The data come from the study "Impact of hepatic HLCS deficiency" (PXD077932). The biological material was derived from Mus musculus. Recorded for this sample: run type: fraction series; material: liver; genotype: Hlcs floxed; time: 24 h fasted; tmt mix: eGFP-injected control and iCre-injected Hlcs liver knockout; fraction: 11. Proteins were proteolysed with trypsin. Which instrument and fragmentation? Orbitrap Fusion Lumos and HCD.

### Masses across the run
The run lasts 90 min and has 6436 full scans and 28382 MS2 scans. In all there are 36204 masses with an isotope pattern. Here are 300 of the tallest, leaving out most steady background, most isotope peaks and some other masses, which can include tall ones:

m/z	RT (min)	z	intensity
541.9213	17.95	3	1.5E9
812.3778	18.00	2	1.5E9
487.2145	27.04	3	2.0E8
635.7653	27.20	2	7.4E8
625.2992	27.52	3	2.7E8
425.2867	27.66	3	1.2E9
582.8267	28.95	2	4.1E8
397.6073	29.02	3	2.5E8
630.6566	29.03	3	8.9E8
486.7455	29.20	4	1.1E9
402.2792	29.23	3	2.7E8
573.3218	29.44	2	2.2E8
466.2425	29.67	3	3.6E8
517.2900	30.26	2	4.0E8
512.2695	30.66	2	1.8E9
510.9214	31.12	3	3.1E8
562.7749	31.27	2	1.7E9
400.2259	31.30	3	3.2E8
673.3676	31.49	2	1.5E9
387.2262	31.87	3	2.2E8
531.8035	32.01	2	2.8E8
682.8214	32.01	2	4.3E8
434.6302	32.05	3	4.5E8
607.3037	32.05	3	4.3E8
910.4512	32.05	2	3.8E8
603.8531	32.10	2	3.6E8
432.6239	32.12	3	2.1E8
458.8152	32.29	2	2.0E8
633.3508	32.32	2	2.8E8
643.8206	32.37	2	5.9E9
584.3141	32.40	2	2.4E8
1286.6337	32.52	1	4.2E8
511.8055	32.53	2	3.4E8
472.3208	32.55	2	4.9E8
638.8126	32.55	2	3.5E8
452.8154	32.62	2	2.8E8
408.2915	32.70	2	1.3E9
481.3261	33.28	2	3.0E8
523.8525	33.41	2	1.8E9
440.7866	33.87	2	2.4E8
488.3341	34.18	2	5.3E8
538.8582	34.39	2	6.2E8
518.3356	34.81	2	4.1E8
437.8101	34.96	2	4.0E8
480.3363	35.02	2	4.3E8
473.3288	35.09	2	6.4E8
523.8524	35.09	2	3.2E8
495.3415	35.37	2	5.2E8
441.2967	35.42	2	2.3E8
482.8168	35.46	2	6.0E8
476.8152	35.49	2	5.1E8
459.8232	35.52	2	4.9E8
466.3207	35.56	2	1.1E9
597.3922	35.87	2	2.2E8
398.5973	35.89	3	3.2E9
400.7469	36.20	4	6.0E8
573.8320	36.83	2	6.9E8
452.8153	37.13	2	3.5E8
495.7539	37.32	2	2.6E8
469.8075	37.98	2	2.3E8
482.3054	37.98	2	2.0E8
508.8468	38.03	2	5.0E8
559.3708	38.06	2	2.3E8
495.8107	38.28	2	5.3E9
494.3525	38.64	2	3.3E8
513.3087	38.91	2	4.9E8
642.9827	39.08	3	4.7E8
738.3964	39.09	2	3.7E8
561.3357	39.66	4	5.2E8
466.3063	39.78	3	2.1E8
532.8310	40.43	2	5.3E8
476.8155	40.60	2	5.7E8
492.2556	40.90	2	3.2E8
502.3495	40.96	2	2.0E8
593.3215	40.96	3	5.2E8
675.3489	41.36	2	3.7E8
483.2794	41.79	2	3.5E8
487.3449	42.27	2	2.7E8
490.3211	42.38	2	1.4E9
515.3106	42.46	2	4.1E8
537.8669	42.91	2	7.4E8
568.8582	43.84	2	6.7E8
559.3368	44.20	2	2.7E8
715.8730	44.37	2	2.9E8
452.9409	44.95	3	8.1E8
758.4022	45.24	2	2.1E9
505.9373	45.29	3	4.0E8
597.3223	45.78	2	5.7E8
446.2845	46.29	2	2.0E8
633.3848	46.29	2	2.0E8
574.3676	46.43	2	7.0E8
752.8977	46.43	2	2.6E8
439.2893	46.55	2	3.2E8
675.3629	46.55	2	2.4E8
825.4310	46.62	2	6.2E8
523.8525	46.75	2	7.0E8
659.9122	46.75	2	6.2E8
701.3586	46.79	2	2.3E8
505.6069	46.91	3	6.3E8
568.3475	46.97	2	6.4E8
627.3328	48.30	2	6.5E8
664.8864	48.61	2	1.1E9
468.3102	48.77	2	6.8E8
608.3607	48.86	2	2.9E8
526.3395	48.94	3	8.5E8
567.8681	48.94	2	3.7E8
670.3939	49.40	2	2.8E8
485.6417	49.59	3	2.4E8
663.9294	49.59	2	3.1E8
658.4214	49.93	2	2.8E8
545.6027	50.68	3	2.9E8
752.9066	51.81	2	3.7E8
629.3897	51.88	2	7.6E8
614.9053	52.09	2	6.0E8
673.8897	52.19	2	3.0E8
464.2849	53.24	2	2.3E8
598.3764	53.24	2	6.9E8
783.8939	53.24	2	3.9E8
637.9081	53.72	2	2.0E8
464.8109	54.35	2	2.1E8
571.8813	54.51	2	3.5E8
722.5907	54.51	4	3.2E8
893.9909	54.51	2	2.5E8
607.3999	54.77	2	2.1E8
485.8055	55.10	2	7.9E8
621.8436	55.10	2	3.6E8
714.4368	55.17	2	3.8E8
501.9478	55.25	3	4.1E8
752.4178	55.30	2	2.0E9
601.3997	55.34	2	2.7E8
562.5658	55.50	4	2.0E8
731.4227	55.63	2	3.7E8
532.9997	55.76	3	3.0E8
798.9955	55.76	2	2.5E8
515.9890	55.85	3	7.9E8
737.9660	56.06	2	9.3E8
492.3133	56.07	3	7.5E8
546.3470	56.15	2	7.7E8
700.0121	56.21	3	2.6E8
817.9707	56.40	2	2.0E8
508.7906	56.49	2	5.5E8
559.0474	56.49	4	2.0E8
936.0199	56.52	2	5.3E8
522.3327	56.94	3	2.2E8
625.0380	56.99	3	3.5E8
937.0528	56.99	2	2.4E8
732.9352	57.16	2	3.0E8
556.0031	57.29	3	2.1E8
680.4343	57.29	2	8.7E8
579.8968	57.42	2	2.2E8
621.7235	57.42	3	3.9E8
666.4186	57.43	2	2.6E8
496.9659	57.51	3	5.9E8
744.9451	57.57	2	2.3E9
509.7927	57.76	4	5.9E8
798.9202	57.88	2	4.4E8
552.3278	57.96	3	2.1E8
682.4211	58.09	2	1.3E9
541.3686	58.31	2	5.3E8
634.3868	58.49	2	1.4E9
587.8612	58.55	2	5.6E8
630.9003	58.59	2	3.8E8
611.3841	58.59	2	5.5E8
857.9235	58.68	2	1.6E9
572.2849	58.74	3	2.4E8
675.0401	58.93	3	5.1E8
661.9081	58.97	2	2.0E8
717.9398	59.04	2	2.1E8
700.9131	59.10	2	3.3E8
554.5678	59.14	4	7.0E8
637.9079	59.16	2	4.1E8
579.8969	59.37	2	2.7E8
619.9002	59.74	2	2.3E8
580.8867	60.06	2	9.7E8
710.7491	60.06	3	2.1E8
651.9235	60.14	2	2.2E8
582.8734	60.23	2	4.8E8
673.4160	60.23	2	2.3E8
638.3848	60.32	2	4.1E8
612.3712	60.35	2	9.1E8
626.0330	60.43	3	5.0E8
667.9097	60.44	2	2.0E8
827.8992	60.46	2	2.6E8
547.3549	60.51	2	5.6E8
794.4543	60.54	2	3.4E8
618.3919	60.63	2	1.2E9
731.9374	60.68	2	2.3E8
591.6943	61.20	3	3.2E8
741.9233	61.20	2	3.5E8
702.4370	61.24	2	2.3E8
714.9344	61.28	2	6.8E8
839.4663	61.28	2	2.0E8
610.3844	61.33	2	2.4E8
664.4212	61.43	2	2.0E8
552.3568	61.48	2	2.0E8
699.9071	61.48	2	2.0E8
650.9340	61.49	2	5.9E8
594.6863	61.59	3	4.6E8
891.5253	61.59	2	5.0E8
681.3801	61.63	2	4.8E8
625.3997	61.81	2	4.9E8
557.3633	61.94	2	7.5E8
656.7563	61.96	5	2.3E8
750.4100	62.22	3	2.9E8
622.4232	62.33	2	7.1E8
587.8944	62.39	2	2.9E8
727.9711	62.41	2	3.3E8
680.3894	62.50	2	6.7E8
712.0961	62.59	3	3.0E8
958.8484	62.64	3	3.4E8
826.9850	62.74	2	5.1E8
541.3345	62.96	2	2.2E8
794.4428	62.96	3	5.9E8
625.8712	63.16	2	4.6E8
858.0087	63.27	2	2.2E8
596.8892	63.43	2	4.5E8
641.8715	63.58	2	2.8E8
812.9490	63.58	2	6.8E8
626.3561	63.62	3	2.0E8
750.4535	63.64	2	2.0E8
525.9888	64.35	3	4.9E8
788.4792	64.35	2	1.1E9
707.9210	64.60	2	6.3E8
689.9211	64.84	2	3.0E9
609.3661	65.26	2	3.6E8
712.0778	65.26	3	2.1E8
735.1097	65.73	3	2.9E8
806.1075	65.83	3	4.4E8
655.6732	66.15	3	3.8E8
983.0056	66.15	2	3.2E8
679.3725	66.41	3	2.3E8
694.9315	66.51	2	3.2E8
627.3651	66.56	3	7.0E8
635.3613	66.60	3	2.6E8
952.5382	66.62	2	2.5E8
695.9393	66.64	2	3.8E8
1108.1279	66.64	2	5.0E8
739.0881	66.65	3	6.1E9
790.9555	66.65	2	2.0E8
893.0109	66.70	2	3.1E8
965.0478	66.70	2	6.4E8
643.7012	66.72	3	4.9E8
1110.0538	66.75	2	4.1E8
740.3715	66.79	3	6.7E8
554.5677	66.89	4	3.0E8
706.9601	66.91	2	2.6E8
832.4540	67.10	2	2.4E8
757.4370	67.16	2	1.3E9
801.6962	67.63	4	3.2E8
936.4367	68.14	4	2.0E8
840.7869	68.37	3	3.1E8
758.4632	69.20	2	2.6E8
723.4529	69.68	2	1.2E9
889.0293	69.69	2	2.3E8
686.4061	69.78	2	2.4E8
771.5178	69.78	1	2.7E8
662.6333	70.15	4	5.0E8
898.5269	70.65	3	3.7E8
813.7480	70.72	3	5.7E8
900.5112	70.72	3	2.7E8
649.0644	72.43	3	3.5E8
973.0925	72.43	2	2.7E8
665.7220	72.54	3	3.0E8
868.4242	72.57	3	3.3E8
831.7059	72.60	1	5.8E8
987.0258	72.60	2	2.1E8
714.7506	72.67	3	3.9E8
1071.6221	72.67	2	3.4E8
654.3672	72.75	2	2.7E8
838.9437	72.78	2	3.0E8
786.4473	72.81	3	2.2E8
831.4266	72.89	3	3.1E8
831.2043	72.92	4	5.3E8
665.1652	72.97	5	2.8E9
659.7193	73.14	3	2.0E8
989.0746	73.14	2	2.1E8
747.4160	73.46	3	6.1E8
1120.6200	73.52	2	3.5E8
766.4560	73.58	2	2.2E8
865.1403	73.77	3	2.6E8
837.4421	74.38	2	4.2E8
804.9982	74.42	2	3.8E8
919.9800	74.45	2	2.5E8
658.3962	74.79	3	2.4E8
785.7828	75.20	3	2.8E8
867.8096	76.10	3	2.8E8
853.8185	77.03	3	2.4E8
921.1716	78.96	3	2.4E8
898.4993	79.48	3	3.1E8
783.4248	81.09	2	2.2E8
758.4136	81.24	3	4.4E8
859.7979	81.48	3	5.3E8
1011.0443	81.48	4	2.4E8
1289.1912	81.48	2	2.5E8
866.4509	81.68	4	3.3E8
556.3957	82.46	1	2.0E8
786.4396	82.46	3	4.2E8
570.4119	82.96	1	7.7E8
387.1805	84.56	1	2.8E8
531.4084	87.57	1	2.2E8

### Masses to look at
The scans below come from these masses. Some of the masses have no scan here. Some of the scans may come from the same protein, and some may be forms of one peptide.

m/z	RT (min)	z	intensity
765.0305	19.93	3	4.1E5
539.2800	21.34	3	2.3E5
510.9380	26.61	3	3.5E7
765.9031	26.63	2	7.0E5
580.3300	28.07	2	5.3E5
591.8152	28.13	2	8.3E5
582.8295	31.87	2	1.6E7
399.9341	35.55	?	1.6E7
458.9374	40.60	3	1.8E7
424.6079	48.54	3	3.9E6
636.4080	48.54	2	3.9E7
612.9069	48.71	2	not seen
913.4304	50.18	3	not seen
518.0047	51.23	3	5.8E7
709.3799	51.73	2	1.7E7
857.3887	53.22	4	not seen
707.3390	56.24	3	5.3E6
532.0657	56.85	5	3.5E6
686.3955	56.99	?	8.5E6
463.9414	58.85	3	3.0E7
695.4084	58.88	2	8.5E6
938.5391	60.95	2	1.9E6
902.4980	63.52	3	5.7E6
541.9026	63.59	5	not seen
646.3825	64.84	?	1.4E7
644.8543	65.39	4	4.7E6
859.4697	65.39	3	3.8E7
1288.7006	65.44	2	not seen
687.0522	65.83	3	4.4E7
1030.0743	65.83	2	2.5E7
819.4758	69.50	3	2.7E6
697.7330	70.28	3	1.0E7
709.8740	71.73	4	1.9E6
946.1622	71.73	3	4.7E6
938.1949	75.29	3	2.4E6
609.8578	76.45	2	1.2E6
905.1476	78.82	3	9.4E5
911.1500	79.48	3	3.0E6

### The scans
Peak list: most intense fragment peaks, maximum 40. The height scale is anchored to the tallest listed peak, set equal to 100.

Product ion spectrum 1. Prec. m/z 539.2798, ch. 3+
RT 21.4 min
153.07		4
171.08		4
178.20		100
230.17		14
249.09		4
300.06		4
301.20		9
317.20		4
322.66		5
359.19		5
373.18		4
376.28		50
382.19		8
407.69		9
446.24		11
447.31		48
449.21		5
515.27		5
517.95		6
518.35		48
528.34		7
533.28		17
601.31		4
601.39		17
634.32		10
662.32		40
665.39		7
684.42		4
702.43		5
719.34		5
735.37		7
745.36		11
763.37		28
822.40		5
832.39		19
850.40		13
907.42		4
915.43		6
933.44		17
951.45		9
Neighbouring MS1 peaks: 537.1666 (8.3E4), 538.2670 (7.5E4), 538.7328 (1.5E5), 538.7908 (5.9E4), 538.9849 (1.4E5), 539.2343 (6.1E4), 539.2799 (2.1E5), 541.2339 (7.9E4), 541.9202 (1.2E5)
Fragment assignments:
376.28,y1 +K(+229.16)
447.31,y2 +A
518.35,y3 +A
665.39,y4 +M(+15.99)
317.20,b1 +(+229.16)-S
446.24,b2 +E
533.28,b3 +S
662.32,b4 +E
763.37,b5 +T
850.40,b6 +S
951.45,b7 +T
601.39,y4-CH4SO
702.43,y5-CH4SO
515.27,b3-H2O
745.36,b5-H2O
832.39,b6-H2O
933.44,b7-H2O
634.32,a4
735.37,a5
822.40,a6
517.95,p-CH4SO+++
249.09,int. TM(+15.99)
230.17,tag ion
Best hit: (+229.16)-SESETSTM(+15.99)AAK(+229.16), confident, 99%

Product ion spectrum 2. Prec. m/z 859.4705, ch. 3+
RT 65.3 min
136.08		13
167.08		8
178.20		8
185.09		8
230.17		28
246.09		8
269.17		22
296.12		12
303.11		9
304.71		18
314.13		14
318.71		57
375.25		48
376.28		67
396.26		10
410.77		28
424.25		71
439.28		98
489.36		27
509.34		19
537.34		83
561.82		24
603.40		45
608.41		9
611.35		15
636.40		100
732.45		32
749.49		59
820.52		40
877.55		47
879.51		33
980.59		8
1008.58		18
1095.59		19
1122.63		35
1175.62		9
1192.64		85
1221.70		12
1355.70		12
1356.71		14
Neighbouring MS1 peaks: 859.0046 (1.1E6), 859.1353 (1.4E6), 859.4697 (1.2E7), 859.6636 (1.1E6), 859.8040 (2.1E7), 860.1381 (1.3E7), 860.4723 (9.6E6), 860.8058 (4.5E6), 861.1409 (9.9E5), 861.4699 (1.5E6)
Fragment assignments:
376.28,y1 +K(+229.16)
489.36,y2 +I
603.40,y3 +N
732.45,y4 +E
879.51,y5 +F
1095.59,y7 +SE
1192.64,y8 +P
1355.70,y9 +Y
424.25,b2 +(+229.16)-GH
537.34,b3 +I
269.17,b3++
636.40,b4 +V
318.71,b4++
749.49,b5 +L
375.25,b5++
820.52,b6 +A
410.77,b6++
877.55,b7 +G
439.28,b7++
1122.63,b9 +MN
561.82,b9++
1221.70,b10 +V
611.35,b10++
1175.62,y8-NH3
396.26,a2
509.34,a3
608.41,a4
167.08,int. PS-H2O
185.09,int. PS
246.09,int. MN
296.12,int. PSE-H2O
303.11,int. GMN
314.13,int. PSE
136.08,immonium Y
230.17,tag ion
1356.71,y9 isotope
Best hit: (+229.16)-GHIVLAGMNVYPSEFENIK(+229.16), confident, 99%

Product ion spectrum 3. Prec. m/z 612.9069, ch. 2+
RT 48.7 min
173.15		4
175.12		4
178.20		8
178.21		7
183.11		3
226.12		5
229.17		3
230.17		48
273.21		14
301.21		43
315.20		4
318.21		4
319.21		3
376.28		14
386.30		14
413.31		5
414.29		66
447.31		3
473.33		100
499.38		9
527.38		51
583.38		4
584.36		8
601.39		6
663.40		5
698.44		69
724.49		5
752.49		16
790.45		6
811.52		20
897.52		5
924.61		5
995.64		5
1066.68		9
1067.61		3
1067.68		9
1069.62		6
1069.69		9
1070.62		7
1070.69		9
Fragment assignments: none made
Best hit: no confident match

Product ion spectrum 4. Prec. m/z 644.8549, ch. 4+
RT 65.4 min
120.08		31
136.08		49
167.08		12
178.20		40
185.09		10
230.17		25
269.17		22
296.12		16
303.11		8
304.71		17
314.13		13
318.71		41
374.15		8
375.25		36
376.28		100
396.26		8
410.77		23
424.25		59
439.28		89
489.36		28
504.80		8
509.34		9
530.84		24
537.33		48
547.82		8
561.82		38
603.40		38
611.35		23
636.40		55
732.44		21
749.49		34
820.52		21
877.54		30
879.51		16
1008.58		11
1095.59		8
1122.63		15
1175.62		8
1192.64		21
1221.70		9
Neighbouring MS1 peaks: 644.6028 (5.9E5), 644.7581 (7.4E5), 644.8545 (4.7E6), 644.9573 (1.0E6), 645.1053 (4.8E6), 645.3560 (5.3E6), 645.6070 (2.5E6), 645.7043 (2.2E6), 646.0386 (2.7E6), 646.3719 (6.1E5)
Same neutral mass as scan 2, at another charge and at about the same time. The peaks in common include scan 2's b10++, y1, y2, y3, y4, y5, y7 and y8.
Fragment assignments:
376.28,y1 +K(+229.16)
489.36,y2 +I
603.40,y3 +N
732.44,y4 +E
879.51,y5 +F
1095.59,y7 +SE
1192.64,y8 +P
424.25,b2 +(+229.16)-GH
537.33,b3 +I
269.17,b3++
636.40,b4 +V
318.71,b4++
749.49,b5 +L
375.25,b5++
820.52,b6 +A
410.77,b6++
877.54,b7 +G
439.28,b7++
1008.58,b8 +M
504.80,b8++
1122.63,b9 +N
561.82,b9++
1221.70,b10 +V
611.35,b10++
1175.62,y8-NH3
396.26,a2
509.34,a3
167.08,int. PS-H2O
185.09,int. PS
296.12,int. PSE-H2O
303.11,int. GMN
314.13,int. PSE
374.15,int. AGMN
120.08,immonium F
136.08,immonium Y
230.17,tag ion
Best hit: (+229.16)-GHIVLAGMNVYPSEFENIK(+229.16), confident, 99%

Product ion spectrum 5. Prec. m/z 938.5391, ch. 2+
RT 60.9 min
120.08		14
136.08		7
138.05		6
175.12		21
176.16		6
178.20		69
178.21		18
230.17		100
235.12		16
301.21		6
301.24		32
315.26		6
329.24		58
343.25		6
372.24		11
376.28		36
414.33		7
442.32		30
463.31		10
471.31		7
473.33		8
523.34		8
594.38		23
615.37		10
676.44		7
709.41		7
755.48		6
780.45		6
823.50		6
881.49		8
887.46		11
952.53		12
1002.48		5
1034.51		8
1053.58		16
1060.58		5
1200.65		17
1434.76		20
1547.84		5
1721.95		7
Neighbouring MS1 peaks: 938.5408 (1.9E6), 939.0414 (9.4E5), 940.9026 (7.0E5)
Fragment assignments:
376.28,y1 +K(+229.16)
523.34,y2 +F
594.38,y3 +A
709.41,y4 +D
780.45,y5 +A
881.49,y6 +T
952.53,y7 +A
1053.58,y8 +T
1200.65,y9 +F
1434.76,y11 +PH
1547.84,y12 +I
329.24,b1 +(+229.16)-V
442.32,b2 +I
676.44,b4 +PH
823.50,b5 +F
301.24,a1
414.33,a2
235.12,int. PH
120.08,immonium F
230.17,tag ion
Best hit: (+229.16)-VIPHFTATADAFK(+229.16), confident, 99%

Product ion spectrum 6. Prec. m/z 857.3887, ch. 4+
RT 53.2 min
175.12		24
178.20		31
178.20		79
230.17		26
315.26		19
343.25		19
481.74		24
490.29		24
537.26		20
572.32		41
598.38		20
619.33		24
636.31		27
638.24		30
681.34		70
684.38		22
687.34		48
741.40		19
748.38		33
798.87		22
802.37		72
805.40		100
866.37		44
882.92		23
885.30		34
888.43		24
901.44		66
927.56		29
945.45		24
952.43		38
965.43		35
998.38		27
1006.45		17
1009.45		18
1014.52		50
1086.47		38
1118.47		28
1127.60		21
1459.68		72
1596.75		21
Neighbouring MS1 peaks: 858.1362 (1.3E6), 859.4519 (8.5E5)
Fragment assignments:
175.12,y1 +R
636.31,y5
866.37,y7 +DD
965.43,y8 +V
343.25,b1 +(+229.16)-I
952.43,b6
1009.45,b7 +G
1118.47,b18++
572.32,y5-CH4SO
687.34,y6-CH4SO
802.37,y7-CH4SO
901.44,y8-CH4SO
1014.52,y9-CH4SO
1127.60,y10-CH4SO
1459.68,y13-CH4SO
1596.75,y14-CH4SO
1086.47,y19-NH3++
315.26,a1
638.24,int. PAHGC(+57.02)D
230.17,tag ion
Best hit: (+229.16)-IM(+31.99)EEGMGQTISC(+57.02)PAHGC(+57.02)DILVDDNTVM(+15.99)R, doubtful, 35%

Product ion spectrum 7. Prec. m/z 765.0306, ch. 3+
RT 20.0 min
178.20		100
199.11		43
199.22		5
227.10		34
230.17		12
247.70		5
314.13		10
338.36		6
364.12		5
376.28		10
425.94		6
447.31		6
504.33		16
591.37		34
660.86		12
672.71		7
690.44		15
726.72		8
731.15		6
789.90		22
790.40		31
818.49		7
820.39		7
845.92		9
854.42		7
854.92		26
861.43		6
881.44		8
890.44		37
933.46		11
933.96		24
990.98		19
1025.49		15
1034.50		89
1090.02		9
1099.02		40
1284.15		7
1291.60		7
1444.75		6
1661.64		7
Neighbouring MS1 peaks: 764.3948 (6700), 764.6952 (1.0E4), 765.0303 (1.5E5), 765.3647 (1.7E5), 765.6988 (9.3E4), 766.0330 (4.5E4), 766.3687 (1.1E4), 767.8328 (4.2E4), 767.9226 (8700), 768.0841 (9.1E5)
Fragment assignments: none made
Best hit: no reliable match

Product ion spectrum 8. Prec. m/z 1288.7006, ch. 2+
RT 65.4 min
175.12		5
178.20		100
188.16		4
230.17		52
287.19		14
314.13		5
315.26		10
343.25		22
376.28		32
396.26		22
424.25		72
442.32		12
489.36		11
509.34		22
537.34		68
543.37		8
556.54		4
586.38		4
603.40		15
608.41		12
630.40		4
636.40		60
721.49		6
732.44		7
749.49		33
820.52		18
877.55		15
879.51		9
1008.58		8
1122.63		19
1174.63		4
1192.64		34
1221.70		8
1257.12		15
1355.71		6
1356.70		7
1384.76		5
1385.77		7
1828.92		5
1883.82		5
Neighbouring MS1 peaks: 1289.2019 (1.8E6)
The same neutral mass as scan 2, at another charge and at about the same time. Recurring here: scan 2's b10, y1, y2, y3, y4, y5, y8 and y9.
Fragment assignments:
376.28,y1 +K(+229.16)
489.36,y2 +I
603.40,y3 +N
732.44,y4 +E
879.51,y5 +F
1192.64,y8 +PSE
1355.71,y9 +Y
287.19,b1 +(+229.16)-G
424.25,b2 +H
537.34,b3 +I
636.40,b4 +V
749.49,b5 +L
820.52,b6 +A
877.55,b7 +G
1122.63,b9 +MN
1221.70,b10 +V
1384.76,b11 +Y
586.38,y3-NH3
1174.63,y8-H2O
396.26,a2
509.34,a3
608.41,a4
721.49,a5
314.13,int. PSE
230.17,tag ion
1356.70,y9 isotope
1385.77,b11 isotope
Best hit: (+229.16)-GHIVLAGMNVYPSEFENIK(+229.16), confident, 99%

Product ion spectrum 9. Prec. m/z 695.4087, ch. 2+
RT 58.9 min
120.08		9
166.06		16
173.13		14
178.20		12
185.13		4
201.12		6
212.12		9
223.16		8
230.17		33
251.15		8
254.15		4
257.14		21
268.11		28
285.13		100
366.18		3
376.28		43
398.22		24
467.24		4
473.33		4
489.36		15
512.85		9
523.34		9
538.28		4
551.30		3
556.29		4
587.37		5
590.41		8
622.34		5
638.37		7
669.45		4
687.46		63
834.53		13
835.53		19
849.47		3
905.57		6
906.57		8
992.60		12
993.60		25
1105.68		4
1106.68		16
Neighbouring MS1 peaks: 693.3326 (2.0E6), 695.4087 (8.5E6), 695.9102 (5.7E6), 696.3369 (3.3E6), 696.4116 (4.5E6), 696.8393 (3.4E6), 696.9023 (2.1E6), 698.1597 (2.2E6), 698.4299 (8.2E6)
Fragment assignments:
376.28,y1 +K(+229.16)
489.36,y2 +L
590.41,y3 +T
687.46,y4 +P
834.53,y5 +F
905.57,y6 +A
992.60,y7 +S
1105.68,y8 +I
285.13,b2 +FH
398.22,b3 +I
556.29,b5 +SA
669.45,y4-H2O
467.24,b4-H2O
538.28,b5-H2O
257.14,a2
173.13,int. IS-CO
201.12,int. IS
223.16,int. HI-CO
251.15,int. HI
120.08,immonium F
230.17,tag ion
Best hit: FHISAFPTLK(+229.16), confident, 99%

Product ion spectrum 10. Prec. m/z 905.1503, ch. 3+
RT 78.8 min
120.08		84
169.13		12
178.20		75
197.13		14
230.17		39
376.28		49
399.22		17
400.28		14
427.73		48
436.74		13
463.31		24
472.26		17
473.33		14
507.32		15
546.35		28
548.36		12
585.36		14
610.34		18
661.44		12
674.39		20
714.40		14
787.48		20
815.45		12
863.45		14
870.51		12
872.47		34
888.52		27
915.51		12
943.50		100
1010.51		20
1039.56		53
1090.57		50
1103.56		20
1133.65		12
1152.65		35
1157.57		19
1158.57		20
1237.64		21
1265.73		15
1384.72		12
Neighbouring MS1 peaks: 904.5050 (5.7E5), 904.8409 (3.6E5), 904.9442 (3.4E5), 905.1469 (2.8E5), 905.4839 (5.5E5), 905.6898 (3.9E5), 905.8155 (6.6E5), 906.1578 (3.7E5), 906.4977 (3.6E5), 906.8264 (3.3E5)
Fragment assignments:
376.28,y1 +K(+229.16)
463.31,y2 +S
610.34,y3 +M(+15.99)
1103.56,y8
400.28,b2 +(+229.16)-AV
585.36,b4 +AN
714.40,b5 +E
815.45,b6 +T
872.47,b7 +G
943.50,b8 +A
1090.57,b9 +F
1237.64,b10 +F
1384.72,b11 +F
546.35,y3-CH4SO
1039.56,y8-CH4SO
1152.65,y9-CH4SO
1265.73,y10-CH4SO
915.51,a8
120.08,immonium F
230.17,tag ion
Best hit: (+229.16)-AVANETGAFFFLIN(-17.03)GPEIM(+15.99)SK(+229.16), leaning, 70%

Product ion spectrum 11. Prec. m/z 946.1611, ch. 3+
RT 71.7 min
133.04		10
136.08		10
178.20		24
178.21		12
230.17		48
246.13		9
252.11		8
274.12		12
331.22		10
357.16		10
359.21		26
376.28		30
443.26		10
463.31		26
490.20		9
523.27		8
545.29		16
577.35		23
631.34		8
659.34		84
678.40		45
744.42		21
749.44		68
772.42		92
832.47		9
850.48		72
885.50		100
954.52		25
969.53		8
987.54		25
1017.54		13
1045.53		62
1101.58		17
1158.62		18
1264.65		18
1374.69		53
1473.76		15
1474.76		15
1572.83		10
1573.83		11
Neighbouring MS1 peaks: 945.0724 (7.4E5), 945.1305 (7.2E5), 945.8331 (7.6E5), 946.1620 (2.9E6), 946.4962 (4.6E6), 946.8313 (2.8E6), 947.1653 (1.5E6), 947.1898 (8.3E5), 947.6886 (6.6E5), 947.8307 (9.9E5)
Fragment assignments:
376.28,y1 +K(+229.16)
463.31,y2 +S
577.35,y3 +N
678.40,y4 +T
749.44,y5 +A
850.48,y6 +T
987.54,y7 +H
1101.58,y8 +N
1264.65,y9 +Y
359.21,b1 +(+229.16)-E
545.29,b2 +W
659.34,b3 +N
772.42,b4 +I
885.50,b5 +L
1045.53,b6 +C(+57.02)
1158.62,b7 +I
1374.69,b9 +TD
1473.76,b10 +V
1572.83,b11 +V
832.47,y6-H2O
969.53,y7-H2O
331.22,a1
631.34,a3
744.42,a4
1017.54,a6
246.13,int. LC(+57.02)-CO
252.11,int. NH
274.12,int. LC(+57.02)
490.20,int. C(+57.02)ITD
133.04,immonium C(cam)
136.08,immonium Y
230.17,tag ion
1474.76,b10 isotope
1573.83,b11 isotope
Best hit: (+229.16)-EWNILC(+57.02)ITDVVYNHTATNSK(+229.16), confident, 99%

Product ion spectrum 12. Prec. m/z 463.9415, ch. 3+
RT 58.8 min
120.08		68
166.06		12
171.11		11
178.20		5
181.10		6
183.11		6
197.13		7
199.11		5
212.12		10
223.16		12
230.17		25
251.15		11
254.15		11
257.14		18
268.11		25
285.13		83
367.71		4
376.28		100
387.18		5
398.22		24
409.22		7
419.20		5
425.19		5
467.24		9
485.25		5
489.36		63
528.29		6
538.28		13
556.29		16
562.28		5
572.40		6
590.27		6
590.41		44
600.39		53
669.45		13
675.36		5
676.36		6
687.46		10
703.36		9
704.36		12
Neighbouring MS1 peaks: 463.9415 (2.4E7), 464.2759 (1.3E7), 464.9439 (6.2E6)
The same neutral mass as scan 9, in a different charge state and at about the same time. Recurring here: that scan's b2, b3, b5, y1, y2, y3 and y4.
Fragment assignments:
376.28,y1 +K(+229.16)
489.36,y2 +L
590.41,y3 +T
687.46,y4 +P
285.13,b2 +FH
398.22,b3 +I
485.25,b4 +S
556.29,b5 +A
703.36,b6 +F
572.40,y3-H2O
669.45,y4-H2O
467.24,b4-H2O
538.28,b5-H2O
257.14,a2
528.29,a5
675.36,a6
171.11,int. PT-CO
181.10,int. PT-H2O
199.11,int. PT
223.16,int. HI-CO
251.15,int. HI
409.22,int. HISA
120.08,immonium F
230.17,tag ion
Best hit: FHISAFPTLK(+229.16), confident, 99%

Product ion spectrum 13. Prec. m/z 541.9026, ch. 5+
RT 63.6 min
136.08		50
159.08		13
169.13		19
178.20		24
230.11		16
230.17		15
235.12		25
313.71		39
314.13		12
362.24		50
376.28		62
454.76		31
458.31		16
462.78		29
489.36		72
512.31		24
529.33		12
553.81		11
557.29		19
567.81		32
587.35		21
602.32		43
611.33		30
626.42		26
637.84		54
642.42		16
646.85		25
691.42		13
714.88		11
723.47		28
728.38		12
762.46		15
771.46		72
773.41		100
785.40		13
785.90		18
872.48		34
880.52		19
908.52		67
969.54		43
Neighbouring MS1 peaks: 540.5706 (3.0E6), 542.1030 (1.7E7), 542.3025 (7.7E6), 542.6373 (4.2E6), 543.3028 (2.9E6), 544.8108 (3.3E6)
Fragment assignments:
376.28,y1 +K(+229.16)
489.36,y2 +L
626.42,y3 +H
313.71,y3++
723.47,y4 +P
362.24,y4++
462.78,y6++ +NS
512.31,y7++ +V
529.33,b2 +(+229.16)-WI
642.42,b3 +L
771.46,b4 +E
908.52,b5 +H
454.76,b5++
567.81,b7++ +PE
611.33,b8++ +S
646.85,b9++ +A
728.38,b10++ +Y
785.40,b11++ +N
602.32,b8-H2O++
637.84,b9-H2O++
880.52,a5
159.08,int. SA
235.12,int. HP
314.13,int. PES
136.08,immonium Y
230.17,tag ion
785.90,b11++ isotope
Best hit: (+229.16)-WILEHPESAYNLVNSPHLK(+229.16), confident, 99%

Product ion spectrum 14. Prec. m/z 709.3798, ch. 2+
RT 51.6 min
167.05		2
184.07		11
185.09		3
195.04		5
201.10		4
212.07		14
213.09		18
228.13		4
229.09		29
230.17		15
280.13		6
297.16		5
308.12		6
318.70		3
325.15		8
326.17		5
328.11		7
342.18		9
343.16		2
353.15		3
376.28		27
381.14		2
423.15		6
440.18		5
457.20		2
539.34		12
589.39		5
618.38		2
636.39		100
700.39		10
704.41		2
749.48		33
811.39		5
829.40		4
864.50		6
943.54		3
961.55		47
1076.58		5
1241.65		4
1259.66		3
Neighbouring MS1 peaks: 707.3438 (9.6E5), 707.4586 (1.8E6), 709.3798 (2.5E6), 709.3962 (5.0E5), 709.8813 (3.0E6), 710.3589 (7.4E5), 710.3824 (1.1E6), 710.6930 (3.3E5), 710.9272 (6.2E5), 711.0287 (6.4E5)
Fragment assignments:
376.28,y1 +K(+229.16)
539.34,y2 +Y
636.39,y3 +P
749.48,y4 +L
864.50,y5 +D
961.55,y6 +P
1076.58,y7 +D
229.09,b2 +NN
342.18,b3 +L
457.20,b4 +D
618.38,y3-H2O
943.54,y6-H2O
212.07,b2-NH3
325.15,b3-NH3
440.18,b4-NH3
201.10,a2
185.09,int. DP-CO
213.09,int. DP
228.13,int. NL
326.17,int. LDP
328.11,int. DPD
343.16,int. NLD
230.17,tag ion
Best hit: NNLDPDLPYK(+229.16), confident, 99%

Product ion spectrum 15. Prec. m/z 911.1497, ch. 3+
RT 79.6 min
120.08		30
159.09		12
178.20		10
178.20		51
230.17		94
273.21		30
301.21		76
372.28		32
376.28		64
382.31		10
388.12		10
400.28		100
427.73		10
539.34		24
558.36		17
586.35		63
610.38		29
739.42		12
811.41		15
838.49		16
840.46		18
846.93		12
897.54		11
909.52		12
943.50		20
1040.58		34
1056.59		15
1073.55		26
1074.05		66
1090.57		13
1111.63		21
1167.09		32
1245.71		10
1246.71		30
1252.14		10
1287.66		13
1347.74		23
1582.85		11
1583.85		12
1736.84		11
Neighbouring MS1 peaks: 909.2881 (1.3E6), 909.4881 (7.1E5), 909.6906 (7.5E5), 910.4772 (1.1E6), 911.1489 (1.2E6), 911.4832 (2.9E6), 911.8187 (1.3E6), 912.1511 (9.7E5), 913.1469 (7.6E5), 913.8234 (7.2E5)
Fragment assignments:
376.28,y1 +K(+229.16)
1347.74,y10
1074.05,y17++
301.21,b1 +(+229.16)-A
400.28,b2 +V
943.50,b8
1090.57,b9 +F
1073.55,b9-NH3
273.21,a1
372.28,a2
120.08,immonium F
230.17,tag ion
Best hit: (+229.16)-AVANETGAFFFLIN(+0.98)GPEIM(+15.99)SK(+229.16), doubtful, 30%

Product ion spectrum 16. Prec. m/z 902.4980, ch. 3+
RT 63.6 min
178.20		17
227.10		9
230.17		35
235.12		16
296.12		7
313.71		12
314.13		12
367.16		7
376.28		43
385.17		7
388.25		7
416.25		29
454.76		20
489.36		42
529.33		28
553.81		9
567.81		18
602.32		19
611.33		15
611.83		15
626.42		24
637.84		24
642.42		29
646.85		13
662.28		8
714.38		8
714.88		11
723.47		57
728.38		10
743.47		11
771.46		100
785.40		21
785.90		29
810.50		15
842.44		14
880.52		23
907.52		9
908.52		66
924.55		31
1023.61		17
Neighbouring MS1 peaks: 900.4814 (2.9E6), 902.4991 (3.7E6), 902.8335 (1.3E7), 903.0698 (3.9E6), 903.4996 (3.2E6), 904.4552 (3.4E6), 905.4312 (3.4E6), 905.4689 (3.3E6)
Same neutral mass as scan 13, at another charge and at about the same time. Shared peaks include scan 13's b9++, b10++, b11++, y1, y2, y3, y3++ and y4.
Fragment assignments:
376.28,y1 +K(+229.16)
489.36,y2 +L
626.42,y3 +H
313.71,y3++
723.47,y4 +P
810.50,y5 +S
924.55,y6 +N
1023.61,y7 +V
416.25,b1 +(+229.16)-W
529.33,b2 +I
642.42,b3 +L
771.46,b4 +E
908.52,b5 +H
454.76,b5++
567.81,b7++ +PE
611.33,b8++ +S
646.85,b9++ +A
728.38,b10++ +Y
785.40,b11++ +N
907.52,y6-NH3
842.44,y13-NH3++
602.32,b8-H2O++
637.84,b9-H2O++
388.25,a1
743.47,a4
880.52,a5
227.10,int. PE
235.12,int. HP
296.12,int. PES-H2O
314.13,int. PES
385.17,int. PESA
662.28,int. PESAYN
230.17,tag ion
611.83,b8++ isotope
785.90,b11++ isotope
Best hit: (+229.16)-WILEHPESAYNLVNSPHLK(+229.16), confident, 99%

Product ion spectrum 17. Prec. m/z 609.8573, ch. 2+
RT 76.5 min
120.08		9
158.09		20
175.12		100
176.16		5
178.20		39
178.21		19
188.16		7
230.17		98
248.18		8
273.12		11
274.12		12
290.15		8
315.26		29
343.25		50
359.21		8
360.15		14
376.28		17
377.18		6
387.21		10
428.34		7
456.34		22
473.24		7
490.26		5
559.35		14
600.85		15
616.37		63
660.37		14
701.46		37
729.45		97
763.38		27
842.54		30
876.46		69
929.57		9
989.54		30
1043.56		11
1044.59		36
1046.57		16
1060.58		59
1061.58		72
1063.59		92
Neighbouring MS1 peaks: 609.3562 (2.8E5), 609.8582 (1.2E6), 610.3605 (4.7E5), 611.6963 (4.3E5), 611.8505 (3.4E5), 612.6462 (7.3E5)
Fragment assignments:
175.12,y1 +R
290.15,y2 +D
377.18,y3 +S
490.26,y4 +L
660.37,y6 +GL
763.38,y7 +C
876.46,y8 +L
343.25,b1 +(+229.16)-L
456.34,b2 +L
559.35,b3 +C
616.37,b4 +G
729.45,b5 +L
842.54,b6 +L
929.57,b7 +S
1044.59,b8 +D
158.09,y1-NH3
273.12,y2-NH3
360.15,y3-NH3
473.24,y4-NH3
315.26,a1
428.34,a2
701.46,a5
600.85,p-H2O++
274.12,int. LCG
387.21,int. LCGL
230.17,tag ion
Best hit: (+229.16)-LLCGLLSDR, confident, 99%

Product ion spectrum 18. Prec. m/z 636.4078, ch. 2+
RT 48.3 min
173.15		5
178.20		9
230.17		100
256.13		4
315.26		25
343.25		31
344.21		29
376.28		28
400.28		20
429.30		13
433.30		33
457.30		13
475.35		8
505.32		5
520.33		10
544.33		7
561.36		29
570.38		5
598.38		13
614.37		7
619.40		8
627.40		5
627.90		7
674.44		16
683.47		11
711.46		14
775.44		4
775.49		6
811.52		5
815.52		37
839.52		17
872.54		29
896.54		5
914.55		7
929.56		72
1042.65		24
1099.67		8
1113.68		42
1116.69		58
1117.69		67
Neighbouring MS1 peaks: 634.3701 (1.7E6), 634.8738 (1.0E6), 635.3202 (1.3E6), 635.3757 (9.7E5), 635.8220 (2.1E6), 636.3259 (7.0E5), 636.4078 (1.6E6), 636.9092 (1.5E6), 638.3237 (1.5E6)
Fragment assignments:
376.28,y1 +K(+229.16)
433.30,y2 +G
561.36,y3 +Q
674.44,y4 +L
775.49,y5 +T
872.54,y6 +P
929.56,y7 +G
343.25,b1 +(+229.16)-L
400.28,b2 +G
598.38,b4 +PT
711.46,b5 +L
839.52,b6 +Q
896.54,b7 +G
544.33,y3-NH3
315.26,a1
570.38,a4
683.47,a5
811.52,a6
627.40,p-H2O++
627.90,p-NH3++
256.13,int. GPT
230.17,tag ion
Best hit: (+229.16)-LGPTLQGK(+229.16), confident, 99%

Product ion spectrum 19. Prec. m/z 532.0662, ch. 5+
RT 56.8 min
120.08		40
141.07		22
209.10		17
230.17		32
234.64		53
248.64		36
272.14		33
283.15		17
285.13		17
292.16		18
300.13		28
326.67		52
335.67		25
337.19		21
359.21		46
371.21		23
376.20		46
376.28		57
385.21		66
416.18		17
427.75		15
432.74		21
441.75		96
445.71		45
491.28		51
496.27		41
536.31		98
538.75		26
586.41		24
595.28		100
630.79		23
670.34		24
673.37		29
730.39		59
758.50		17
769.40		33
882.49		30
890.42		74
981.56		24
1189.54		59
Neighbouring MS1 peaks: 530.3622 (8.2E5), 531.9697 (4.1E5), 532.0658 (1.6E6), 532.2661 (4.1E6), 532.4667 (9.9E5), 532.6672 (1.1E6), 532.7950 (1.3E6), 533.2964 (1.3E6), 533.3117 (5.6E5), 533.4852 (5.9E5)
Fragment assignments:
376.28,y1 +K(+229.16)
536.31,y2 +C(+57.02)
673.37,y3 +H
337.19,y3++
730.39,y4 +G
890.42,y5 +C(+57.02)
445.71,y5++
538.75,y6++ +W
359.21,b1 +(+229.16)-E
496.27,b2 +H
248.64,b2++
292.16,b3++ +S
670.34,b4 +S
335.67,b4++
769.40,b5 +V
385.21,b5++
882.49,b6 +L
441.75,b6++
981.56,b7 +V
491.28,b7++
283.15,b3-H2O++
326.67,b4-H2O++
376.20,b5-H2O++
432.74,b6-H2O++
209.10,int. HA
285.13,int. FH
120.08,immonium F
230.17,tag ion
Best hit: (+229.16)-EHSSVLVM(+15.99)FHAPWC(+57.02)GHC(+57.02)K(+229.16), tentative, 40% / (+229.16)-EHSSVLVMFHAPW(+15.99)C(+57.02)GHC(+57.02)K(+229.16), doubtful, 30% / (+229.16)-EHSSVLVMFHAP(+15.99)WC(+57.02)GHC(+57.02)K(+229.16), doubtful, 25%
Too few site-determining ions to place the modification firmly.

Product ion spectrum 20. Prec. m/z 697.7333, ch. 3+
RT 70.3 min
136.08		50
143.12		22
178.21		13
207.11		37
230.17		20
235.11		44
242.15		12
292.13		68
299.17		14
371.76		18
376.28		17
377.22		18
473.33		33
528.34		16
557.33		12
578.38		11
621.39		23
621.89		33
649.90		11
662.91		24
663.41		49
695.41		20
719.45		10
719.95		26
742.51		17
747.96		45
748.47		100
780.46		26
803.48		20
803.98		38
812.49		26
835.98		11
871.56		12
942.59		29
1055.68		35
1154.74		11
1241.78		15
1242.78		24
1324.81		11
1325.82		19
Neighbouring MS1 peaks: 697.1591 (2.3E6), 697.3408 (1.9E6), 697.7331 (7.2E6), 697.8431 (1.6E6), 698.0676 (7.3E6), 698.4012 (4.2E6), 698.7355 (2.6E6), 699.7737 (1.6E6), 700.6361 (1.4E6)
Fragment assignments:
376.28,y1 +K(+229.16)
473.33,y2 +P
742.51,y4 +IR
371.76,y4++
871.56,y5 +E
942.59,y6 +A
1055.68,y7 +L
528.34,y7++
1154.74,y8 +V
1241.78,y9 +S
621.39,y9++
235.11,b2 +YA
292.13,b3 +G
1324.81,y10-CH4SO
207.11,a2
242.15,int. LQ
299.17,int. GLQ
136.08,immonium Y
230.17,tag ion
621.89,y9++ isotope
Best hit: YAGLQGLM(+15.99)SVLAEIRPK(+229.16), confident, 99%

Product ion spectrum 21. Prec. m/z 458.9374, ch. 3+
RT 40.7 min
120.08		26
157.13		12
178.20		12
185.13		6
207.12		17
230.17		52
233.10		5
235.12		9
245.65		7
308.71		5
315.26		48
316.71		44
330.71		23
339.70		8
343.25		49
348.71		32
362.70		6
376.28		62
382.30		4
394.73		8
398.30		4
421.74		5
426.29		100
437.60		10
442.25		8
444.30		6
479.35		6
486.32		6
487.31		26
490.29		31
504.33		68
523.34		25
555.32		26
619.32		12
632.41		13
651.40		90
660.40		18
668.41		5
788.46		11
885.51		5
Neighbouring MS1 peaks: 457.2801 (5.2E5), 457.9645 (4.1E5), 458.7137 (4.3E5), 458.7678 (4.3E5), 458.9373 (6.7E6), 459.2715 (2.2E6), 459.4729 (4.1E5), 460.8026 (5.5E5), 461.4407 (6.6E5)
Fragment assignments:
376.28,y1 +K(+229.16)
504.33,y2 +Q
651.40,y3 +F
788.46,y4 +H
394.73,y4++
885.51,y5 +P
343.25,b1 +(+229.16)-I
490.29,b2 +M(+15.99)
362.70,b4++ +PH
486.32,y2-H2O
487.31,y2-NH3
426.29,b2-CH4SO
523.34,b3-CH4SO
660.40,b4-CH4SO
315.26,a1
437.60,p-CH4SO+++
207.12,int. PH-CO
235.12,int. PH
120.08,immonium F
230.17,tag ion
Best hit: (+229.16)-IM(+15.99)PHFQK(+229.16), confident, 99%

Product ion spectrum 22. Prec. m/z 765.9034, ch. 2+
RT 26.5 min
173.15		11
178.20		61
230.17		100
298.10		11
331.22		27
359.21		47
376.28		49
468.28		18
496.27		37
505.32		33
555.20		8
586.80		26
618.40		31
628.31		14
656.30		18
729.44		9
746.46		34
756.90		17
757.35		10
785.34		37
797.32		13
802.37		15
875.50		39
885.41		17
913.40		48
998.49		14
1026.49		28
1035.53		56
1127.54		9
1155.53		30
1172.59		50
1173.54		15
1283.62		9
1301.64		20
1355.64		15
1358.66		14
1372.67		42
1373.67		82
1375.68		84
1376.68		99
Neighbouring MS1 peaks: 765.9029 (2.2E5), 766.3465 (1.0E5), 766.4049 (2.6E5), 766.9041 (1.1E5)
Fragment assignments:
376.28,y1 +K(+229.16)
505.32,y2 +E
618.40,y3 +L
746.46,y4 +Q
875.50,y5 +E
1035.53,y6 +C(+57.02)
1172.59,y7 +H
586.80,y7++
359.21,b1 +(+229.16)-E
496.27,b2 +H
656.30,b3 +C(+57.02)
785.34,b4 +E
913.40,b5 +Q
1026.49,b6 +L
1155.53,b7 +E
729.44,y4-NH3
331.22,a1
468.28,a2
628.31,a3
757.35,a4
885.41,a5
998.49,a6
1127.54,a7
756.90,p-H2O++
298.10,int. HC(+57.02)
555.20,int. HC(+57.02)EQ
230.17,tag ion
Best hit: (+229.16)-EHC(+57.02)EQLEK(+229.16), confident, 99%

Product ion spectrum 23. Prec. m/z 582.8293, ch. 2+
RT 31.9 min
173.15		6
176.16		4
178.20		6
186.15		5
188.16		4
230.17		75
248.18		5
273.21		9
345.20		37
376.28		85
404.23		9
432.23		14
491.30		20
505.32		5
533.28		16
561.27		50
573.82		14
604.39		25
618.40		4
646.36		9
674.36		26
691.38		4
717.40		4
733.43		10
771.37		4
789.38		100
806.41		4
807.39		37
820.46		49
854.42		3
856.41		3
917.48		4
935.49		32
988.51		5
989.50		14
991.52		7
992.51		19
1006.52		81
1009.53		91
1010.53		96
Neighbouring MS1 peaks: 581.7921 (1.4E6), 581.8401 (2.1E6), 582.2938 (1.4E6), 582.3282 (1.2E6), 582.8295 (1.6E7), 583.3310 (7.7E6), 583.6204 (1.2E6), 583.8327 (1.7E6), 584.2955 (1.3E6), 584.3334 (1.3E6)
Fragment assignments: none made
Best hit: unassigned

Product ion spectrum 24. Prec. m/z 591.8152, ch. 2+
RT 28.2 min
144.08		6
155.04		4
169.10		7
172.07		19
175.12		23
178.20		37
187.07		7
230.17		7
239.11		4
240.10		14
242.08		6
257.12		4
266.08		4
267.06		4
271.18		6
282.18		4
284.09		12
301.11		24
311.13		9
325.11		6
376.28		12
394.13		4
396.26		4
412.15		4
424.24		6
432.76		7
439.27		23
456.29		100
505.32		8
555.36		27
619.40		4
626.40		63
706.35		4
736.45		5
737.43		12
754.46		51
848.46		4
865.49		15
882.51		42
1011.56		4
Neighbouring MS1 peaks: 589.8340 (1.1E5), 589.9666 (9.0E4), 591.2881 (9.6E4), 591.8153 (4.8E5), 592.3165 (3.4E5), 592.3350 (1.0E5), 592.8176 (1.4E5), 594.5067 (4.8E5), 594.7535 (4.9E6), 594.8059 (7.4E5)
Fragment assignments:
175.12,y1 +R
456.29,y4 +PAL
555.36,y5 +V
626.40,y6 +A
754.46,y7 +Q
882.51,y8 +Q
1011.56,y9 +E
172.07,b2 +NG
301.11,b3 +E
271.18,y2-NH3
439.27,y4-NH3
737.43,y7-NH3
865.49,y8-NH3
155.04,b2-NH3
284.09,b3-NH3
412.15,b4-NH3
144.08,a2
169.10,int. PA
187.07,int. GE
257.12,int. QQ
282.18,int. PAL
Best hit: NGEQQAVPALR, confident, 99%

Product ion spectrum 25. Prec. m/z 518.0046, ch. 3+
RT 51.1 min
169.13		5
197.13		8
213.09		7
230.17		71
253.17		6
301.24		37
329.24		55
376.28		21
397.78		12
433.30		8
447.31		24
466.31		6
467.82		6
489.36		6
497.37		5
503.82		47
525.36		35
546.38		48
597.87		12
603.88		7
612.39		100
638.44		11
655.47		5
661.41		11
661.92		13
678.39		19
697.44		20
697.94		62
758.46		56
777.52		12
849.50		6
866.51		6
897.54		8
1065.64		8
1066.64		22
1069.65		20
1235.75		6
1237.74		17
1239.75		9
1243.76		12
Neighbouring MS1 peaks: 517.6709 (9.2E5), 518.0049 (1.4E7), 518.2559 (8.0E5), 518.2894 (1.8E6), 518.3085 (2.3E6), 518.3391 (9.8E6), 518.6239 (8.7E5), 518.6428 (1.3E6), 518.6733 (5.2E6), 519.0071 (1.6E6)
Fragment assignments:
376.28,y1 +K(+229.16)
447.31,y2 +A
546.38,y3 +V
661.41,y4 +D
758.46,y5 +P
612.39,y9++
329.24,b1 +(+229.16)-V
525.36,b3 +PV
638.44,b4 +I
397.78,b5++ +R
503.82,b7++ +PD
897.54,y6-NH3
603.88,y9-NH3++
777.52,b5-NH3
301.24,a1
497.37,a3
169.13,int. PV-CO
197.13,int. PV
213.09,int. PD
466.31,int. PVIR
678.39,int. PVIRPD
230.17,tag ion
Best hit: (+229.16)-VPVIRPDVAK(+229.16), confident, 99%

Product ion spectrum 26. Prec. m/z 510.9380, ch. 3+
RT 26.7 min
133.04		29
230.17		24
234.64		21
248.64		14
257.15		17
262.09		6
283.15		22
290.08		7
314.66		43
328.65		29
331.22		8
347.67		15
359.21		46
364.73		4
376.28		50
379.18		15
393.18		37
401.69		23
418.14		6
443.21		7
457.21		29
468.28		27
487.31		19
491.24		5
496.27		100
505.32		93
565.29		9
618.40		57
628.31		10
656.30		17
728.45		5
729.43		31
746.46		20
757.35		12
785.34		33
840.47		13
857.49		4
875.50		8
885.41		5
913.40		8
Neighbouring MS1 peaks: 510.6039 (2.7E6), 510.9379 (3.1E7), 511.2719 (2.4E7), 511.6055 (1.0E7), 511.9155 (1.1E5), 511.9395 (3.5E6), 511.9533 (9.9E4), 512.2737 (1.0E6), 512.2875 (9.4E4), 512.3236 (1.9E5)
Same neutral mass as scan 22, at another charge and at about the same time. The peaks in common include that scan's b3, b4, b5, y1, y2, y3, y4 and y5.
Fragment assignments:
376.28,y1 +K(+229.16)
505.32,y2 +E
618.40,y3 +L
746.46,y4 +Q
875.50,y5 +E
359.21,b1 +(+229.16)-E
496.27,b2 +H
248.64,b2++
656.30,b3 +C(+57.02)
328.65,b3++
785.34,b4 +E
393.18,b4++
913.40,b5 +Q
457.21,b5++
487.31,y2-H2O
728.45,y4-H2O
729.43,y4-NH3
364.73,y4-H2O++
857.49,y5-H2O
331.22,a1
468.28,a2
628.31,a3
757.35,a4
885.41,a5
262.09,int. C(+57.02)E-CO
290.08,int. C(+57.02)E
418.14,int. C(+57.02)EQ
133.04,immonium C(cam)
230.17,tag ion
Best hit: (+229.16)-EHC(+57.02)EQLEK(+229.16), confident, 99%

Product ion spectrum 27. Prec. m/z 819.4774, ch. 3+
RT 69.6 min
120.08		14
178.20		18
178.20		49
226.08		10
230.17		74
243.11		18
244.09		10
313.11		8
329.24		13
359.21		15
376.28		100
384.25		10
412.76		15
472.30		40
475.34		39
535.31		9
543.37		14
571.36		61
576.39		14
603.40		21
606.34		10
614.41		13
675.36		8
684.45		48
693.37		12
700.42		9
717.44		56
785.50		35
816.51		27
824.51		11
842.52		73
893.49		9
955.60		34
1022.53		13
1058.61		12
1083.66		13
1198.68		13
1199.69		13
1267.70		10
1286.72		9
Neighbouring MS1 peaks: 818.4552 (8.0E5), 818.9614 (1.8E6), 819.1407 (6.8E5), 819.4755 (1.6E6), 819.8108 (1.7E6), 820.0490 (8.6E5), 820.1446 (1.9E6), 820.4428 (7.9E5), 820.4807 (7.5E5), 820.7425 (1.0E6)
Fragment assignments:
376.28,y1 +K(+229.16)
475.34,y2 +V
603.40,y3 +Q
717.44,y4 +N
816.51,y5 +V
1058.61,y7 +NQ
359.21,b1 +(+229.16)-E
472.30,b2 +L
571.36,b3 +V
684.45,b4 +L
785.50,b5 +T
842.52,b6 +G
955.60,b7 +L
1083.66,b8 +Q
1198.68,b9 +D
700.42,y4-NH3
824.51,b6-H2O
1267.70,b10-H2O
543.37,a3
243.11,int. NQ
244.09,int. QD
230.17,tag ion
1199.69,b9 isotope
Best hit: (+229.16)-ELVLTGLQDSLNQVNQVK(+229.16), confident, 99%

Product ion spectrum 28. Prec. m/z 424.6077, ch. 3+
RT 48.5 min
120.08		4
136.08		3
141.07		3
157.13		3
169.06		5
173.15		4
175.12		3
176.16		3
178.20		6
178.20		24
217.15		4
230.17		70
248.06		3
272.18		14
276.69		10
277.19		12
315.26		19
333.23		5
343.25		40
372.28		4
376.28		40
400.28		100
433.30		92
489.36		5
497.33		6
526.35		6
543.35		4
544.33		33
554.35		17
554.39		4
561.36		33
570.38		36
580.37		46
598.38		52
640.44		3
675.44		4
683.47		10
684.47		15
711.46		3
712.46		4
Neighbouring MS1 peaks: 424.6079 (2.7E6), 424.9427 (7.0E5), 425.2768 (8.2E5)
The same neutral mass as scan 18, in a different charge state and at about the same time. Recurring here: that scan's b1, b2, b4, b5, y1, y2 and y3.
Fragment assignments:
376.28,y1 +K(+229.16)
433.30,y2 +G
217.15,y2++
561.36,y3 +Q
343.25,b1 +(+229.16)-L
400.28,b2 +G
497.33,b3 +P
598.38,b4 +T
711.46,b5 +L
543.35,y3-H2O
544.33,y3-NH3
580.37,b4-H2O
315.26,a1
372.28,a2
570.38,a4
683.47,a5
230.17,tag ion
Best hit: (+229.16)-LGPTLQGK(+229.16), confident, 99%

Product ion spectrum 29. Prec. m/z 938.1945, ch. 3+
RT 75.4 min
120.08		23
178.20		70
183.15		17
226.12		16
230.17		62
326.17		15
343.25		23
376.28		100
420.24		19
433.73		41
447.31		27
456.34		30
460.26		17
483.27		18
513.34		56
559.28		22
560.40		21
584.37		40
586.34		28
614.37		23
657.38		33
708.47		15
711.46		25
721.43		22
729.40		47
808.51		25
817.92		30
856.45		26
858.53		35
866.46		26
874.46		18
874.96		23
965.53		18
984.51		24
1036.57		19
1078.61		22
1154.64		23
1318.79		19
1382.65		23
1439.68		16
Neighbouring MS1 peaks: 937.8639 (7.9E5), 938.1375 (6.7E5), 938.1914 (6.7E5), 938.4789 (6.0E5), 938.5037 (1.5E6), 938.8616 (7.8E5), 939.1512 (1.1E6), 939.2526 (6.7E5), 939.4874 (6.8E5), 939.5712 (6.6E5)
Fragment assignments:
376.28,y1 +K(+229.16)
447.31,y2 +A
560.40,y3 +L
808.51,y5 +TF
343.25,b1 +(+229.16)-I
614.37,b4 +GVD
729.40,b5 +N(+0.98)
866.46,b6 +H
433.73,b6++
965.53,b7 +V
483.27,b7++
1078.61,b8 +L
326.17,int. PLD
120.08,immonium F
230.17,tag ion
Best hit: (+229.16)-IGVDN(+0.98)HVLPLDC(+57.02)VTLQTFLAK(+229.16), confident, 99%

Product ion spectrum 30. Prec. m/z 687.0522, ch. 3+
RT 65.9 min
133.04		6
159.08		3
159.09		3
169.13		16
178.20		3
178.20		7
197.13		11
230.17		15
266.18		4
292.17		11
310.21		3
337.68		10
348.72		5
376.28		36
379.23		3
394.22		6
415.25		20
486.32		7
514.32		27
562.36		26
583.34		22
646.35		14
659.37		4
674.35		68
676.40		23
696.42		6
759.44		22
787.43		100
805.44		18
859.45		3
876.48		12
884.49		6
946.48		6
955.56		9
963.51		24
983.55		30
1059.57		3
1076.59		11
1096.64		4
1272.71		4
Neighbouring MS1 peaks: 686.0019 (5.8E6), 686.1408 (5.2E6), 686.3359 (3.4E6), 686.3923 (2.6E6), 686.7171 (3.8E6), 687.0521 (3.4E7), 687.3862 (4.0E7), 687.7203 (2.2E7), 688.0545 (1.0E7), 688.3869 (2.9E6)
Fragment assignments:
376.28,y1 +K(+229.16)
562.36,y2 +W
676.40,y3 +N
805.44,y4 +E
876.48,y5 +A
963.51,y6 +S
1076.59,y7 +I
1272.71,y9 +PV
415.25,b2 +(+229.16)-GQ
514.32,b3 +V
674.35,b4 +C(+57.02)
787.43,b5 +L
884.49,b6 +P
983.55,b7 +V
1096.64,b8 +I
659.37,y3-NH3
394.22,y4-H2O++
859.45,y5-NH3
946.48,y6-NH3
1059.57,y7-NH3
486.32,a3
646.35,a4
759.44,a5
955.56,a7
159.08,int. SA
169.13,int. PV-CO
197.13,int. PV
310.21,int. LPV
133.04,immonium C(cam)
159.09,immonium W
230.17,tag ion
Best hit: (+229.16)-GQVC(+57.02)LPVISAENWK(+229.16), confident, 99%

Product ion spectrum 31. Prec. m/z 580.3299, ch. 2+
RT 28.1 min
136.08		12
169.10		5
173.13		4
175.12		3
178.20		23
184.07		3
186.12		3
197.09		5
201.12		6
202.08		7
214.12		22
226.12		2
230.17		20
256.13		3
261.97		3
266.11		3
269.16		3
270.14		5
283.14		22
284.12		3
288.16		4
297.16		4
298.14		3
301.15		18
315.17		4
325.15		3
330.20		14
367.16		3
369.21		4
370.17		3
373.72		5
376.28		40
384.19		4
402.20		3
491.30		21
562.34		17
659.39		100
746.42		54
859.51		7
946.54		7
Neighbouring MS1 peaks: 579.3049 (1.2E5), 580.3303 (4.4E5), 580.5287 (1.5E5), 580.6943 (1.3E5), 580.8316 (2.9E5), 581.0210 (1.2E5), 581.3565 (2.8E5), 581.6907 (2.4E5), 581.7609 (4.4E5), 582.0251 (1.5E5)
Fragment assignments:
376.28,y1 +K(+229.16)
491.30,y2 +D
562.34,y3 +A
659.39,y4 +P
330.20,y4++
746.42,y5 +S
373.72,y5++
859.51,y6 +L
946.54,y7 +S
214.12,b2 +VN
301.15,b3 +S
197.09,b2-NH3
283.14,b3-H2O
284.12,b3-NH3
186.12,a2
169.10,int. PA
173.13,int. SL-CO
184.07,int. NS-H2O
201.12,int. SL
202.08,int. NS
256.13,int. SPA
270.14,int. SLS-H2O
288.16,int. SLS
297.16,int. NSL-H2O
315.17,int. NSL
369.21,int. LSPA
402.20,int. NSLS
230.17,tag ion
Best hit: VNSLSPADK(+229.16), confident, 99%

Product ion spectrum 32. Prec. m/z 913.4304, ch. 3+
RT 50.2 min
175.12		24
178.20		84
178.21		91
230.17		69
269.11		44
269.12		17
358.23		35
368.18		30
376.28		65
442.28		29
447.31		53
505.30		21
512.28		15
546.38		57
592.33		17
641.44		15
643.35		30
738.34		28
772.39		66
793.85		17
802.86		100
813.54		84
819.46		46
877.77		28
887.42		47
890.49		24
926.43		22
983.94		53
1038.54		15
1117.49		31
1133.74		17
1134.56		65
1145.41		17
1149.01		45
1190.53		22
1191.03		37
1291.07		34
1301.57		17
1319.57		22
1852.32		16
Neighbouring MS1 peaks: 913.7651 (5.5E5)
Fragment assignments:
175.12,y1 +R
442.28,y4 +PLG
643.35,y6 +SN
772.39,y7 +E
887.42,y8 +D
1190.53,y11 +STD
1319.57,y12 +E
738.34,y13++ +R
802.86,y14++ +E
1117.49,y20++
1191.03,y21++ +F
358.23,b1 +(+229.16)-Q
505.30,b2 +F
592.33,b3 +S
819.46,b5 +VQ
890.49,b6 +A
1134.56,b8 +ED
926.43,b14++
983.94,b15++ +D
1149.01,b18++ +ESN
1301.57,y12-H2O
793.85,y14-H2O++
230.17,tag ion
Best hit: (+229.16)-QFSVQAEDERESTDDESNPLGR, confident, 99%

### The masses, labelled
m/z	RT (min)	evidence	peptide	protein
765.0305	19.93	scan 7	unassigned	-
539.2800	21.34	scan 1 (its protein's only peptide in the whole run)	(+229.16)-SESETSTM(+15.99)AAK(+229.16)	Ark2n (rests on one peptide)
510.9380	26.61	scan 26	(+229.16)-EHC(+57.02)EQLEK(+229.16)	Uqcrh
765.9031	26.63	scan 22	(+229.16)-EHC(+57.02)EQLEK(+229.16)	Uqcrh
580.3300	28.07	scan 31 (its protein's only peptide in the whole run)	VNSLSPADK(+229.16)	Pitrm1 (rests on one peptide)
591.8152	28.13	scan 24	NGEQQAVPALR	Pdia5
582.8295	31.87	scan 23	unassigned	-
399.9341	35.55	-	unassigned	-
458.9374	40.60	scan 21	(+229.16)-IM(+15.99)PHFQK(+229.16)	Pdia5
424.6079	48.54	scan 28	(+229.16)-LGPTLQGK(+229.16)	Agl
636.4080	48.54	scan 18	(+229.16)-LGPTLQGK(+229.16)	Agl
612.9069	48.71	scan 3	unassigned	-
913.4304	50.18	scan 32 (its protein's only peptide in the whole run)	(+229.16)-QFSVQAEDERESTDDESNPLGR	Trip12 (rests on one peptide)
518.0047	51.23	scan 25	(+229.16)-VPVIRPDVAK(+229.16)	Pcca
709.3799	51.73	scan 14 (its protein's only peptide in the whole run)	NNLDPDLPYK(+229.16)	Dhrs7 (rests on one peptide)
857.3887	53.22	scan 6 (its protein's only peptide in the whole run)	(+229.16)-IM(+31.99)EEGMGQTISC(+57.02)PAHGC(+57.02)DILVDDNTVM(+15.99)R (only a guess)	Arih1, if the peptide is right (rests on one peptide)
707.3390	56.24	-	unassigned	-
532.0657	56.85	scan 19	(+229.16)-EHSSVLVM(+15.99)FHAPWC(+57.02)GHC(+57.02)K(+229.16) (site uncertain)	Pdia5
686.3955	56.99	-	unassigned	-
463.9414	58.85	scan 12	FHISAFPTLK(+229.16)	Pdia5
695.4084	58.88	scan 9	FHISAFPTLK(+229.16)	Pdia5
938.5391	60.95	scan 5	(+229.16)-VIPHFTATADAFK(+229.16)	Pdia5
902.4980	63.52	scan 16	(+229.16)-WILEHPESAYNLVNSPHLK(+229.16)	Agl
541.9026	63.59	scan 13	(+229.16)-WILEHPESAYNLVNSPHLK(+229.16)	Agl
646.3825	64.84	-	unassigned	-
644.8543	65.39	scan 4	(+229.16)-GHIVLAGMNVYPSEFENIK(+229.16)	Pdia5
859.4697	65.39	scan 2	(+229.16)-GHIVLAGMNVYPSEFENIK(+229.16)	Pdia5
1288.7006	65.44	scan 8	(+229.16)-GHIVLAGMNVYPSEFENIK(+229.16)	Pdia5
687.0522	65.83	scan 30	(+229.16)-GQVC(+57.02)LPVISAENWK(+229.16)	Ube2l3
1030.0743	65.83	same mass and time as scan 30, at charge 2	(+229.16)-GQVC(+57.02)LPVISAENWK(+229.16)	Ube2l3
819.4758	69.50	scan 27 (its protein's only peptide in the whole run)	(+229.16)-ELVLTGLQDSLNQVNQVK(+229.16)	Clip1 (rests on one peptide)
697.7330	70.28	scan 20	YAGLQGLM(+15.99)SVLAEIRPK(+229.16)	Agl
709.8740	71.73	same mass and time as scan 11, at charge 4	(+229.16)-EWNILC(+57.02)ITDVVYNHTATNSK(+229.16)	Agl
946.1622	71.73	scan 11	(+229.16)-EWNILC(+57.02)ITDVVYNHTATNSK(+229.16)	Agl
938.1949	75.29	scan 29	(+229.16)-IGVDN(+0.98)HVLPLDC(+57.02)VTLQTFLAK(+229.16)	Agl
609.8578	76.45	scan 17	(+229.16)-LLCGLLSDR	Mif
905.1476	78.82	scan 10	(+229.16)-AVANETGAFFFLIN(-17.03)GPEIM(+15.99)SK(+229.16) (uncertain)	Vcp, if the peptide is right
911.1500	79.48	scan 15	(+229.16)-AVANETGAFFFLIN(+0.98)GPEIM(+15.99)SK(+229.16) (only a guess)	Vcp, if the peptide is right

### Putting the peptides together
- Scans 2, 4, 5, 8, 9, 12, 19, 21 and 24: 6 peptides of Protein disulfide-isomerase A5 (Pdia5, Q921X9). These scans cover residues 186-192, 199-217, 290-307, 345-354, 358-368 and 430-442 of its 517 residues.
- Scans 11, 13, 16, 18, 20, 28 and 29: 5 peptides of Glycogen debranching enzyme (Agl, F8VPN4). These scans cover residues 35-42, 115-135, 207-245 and 933-949 of its 1532 residues.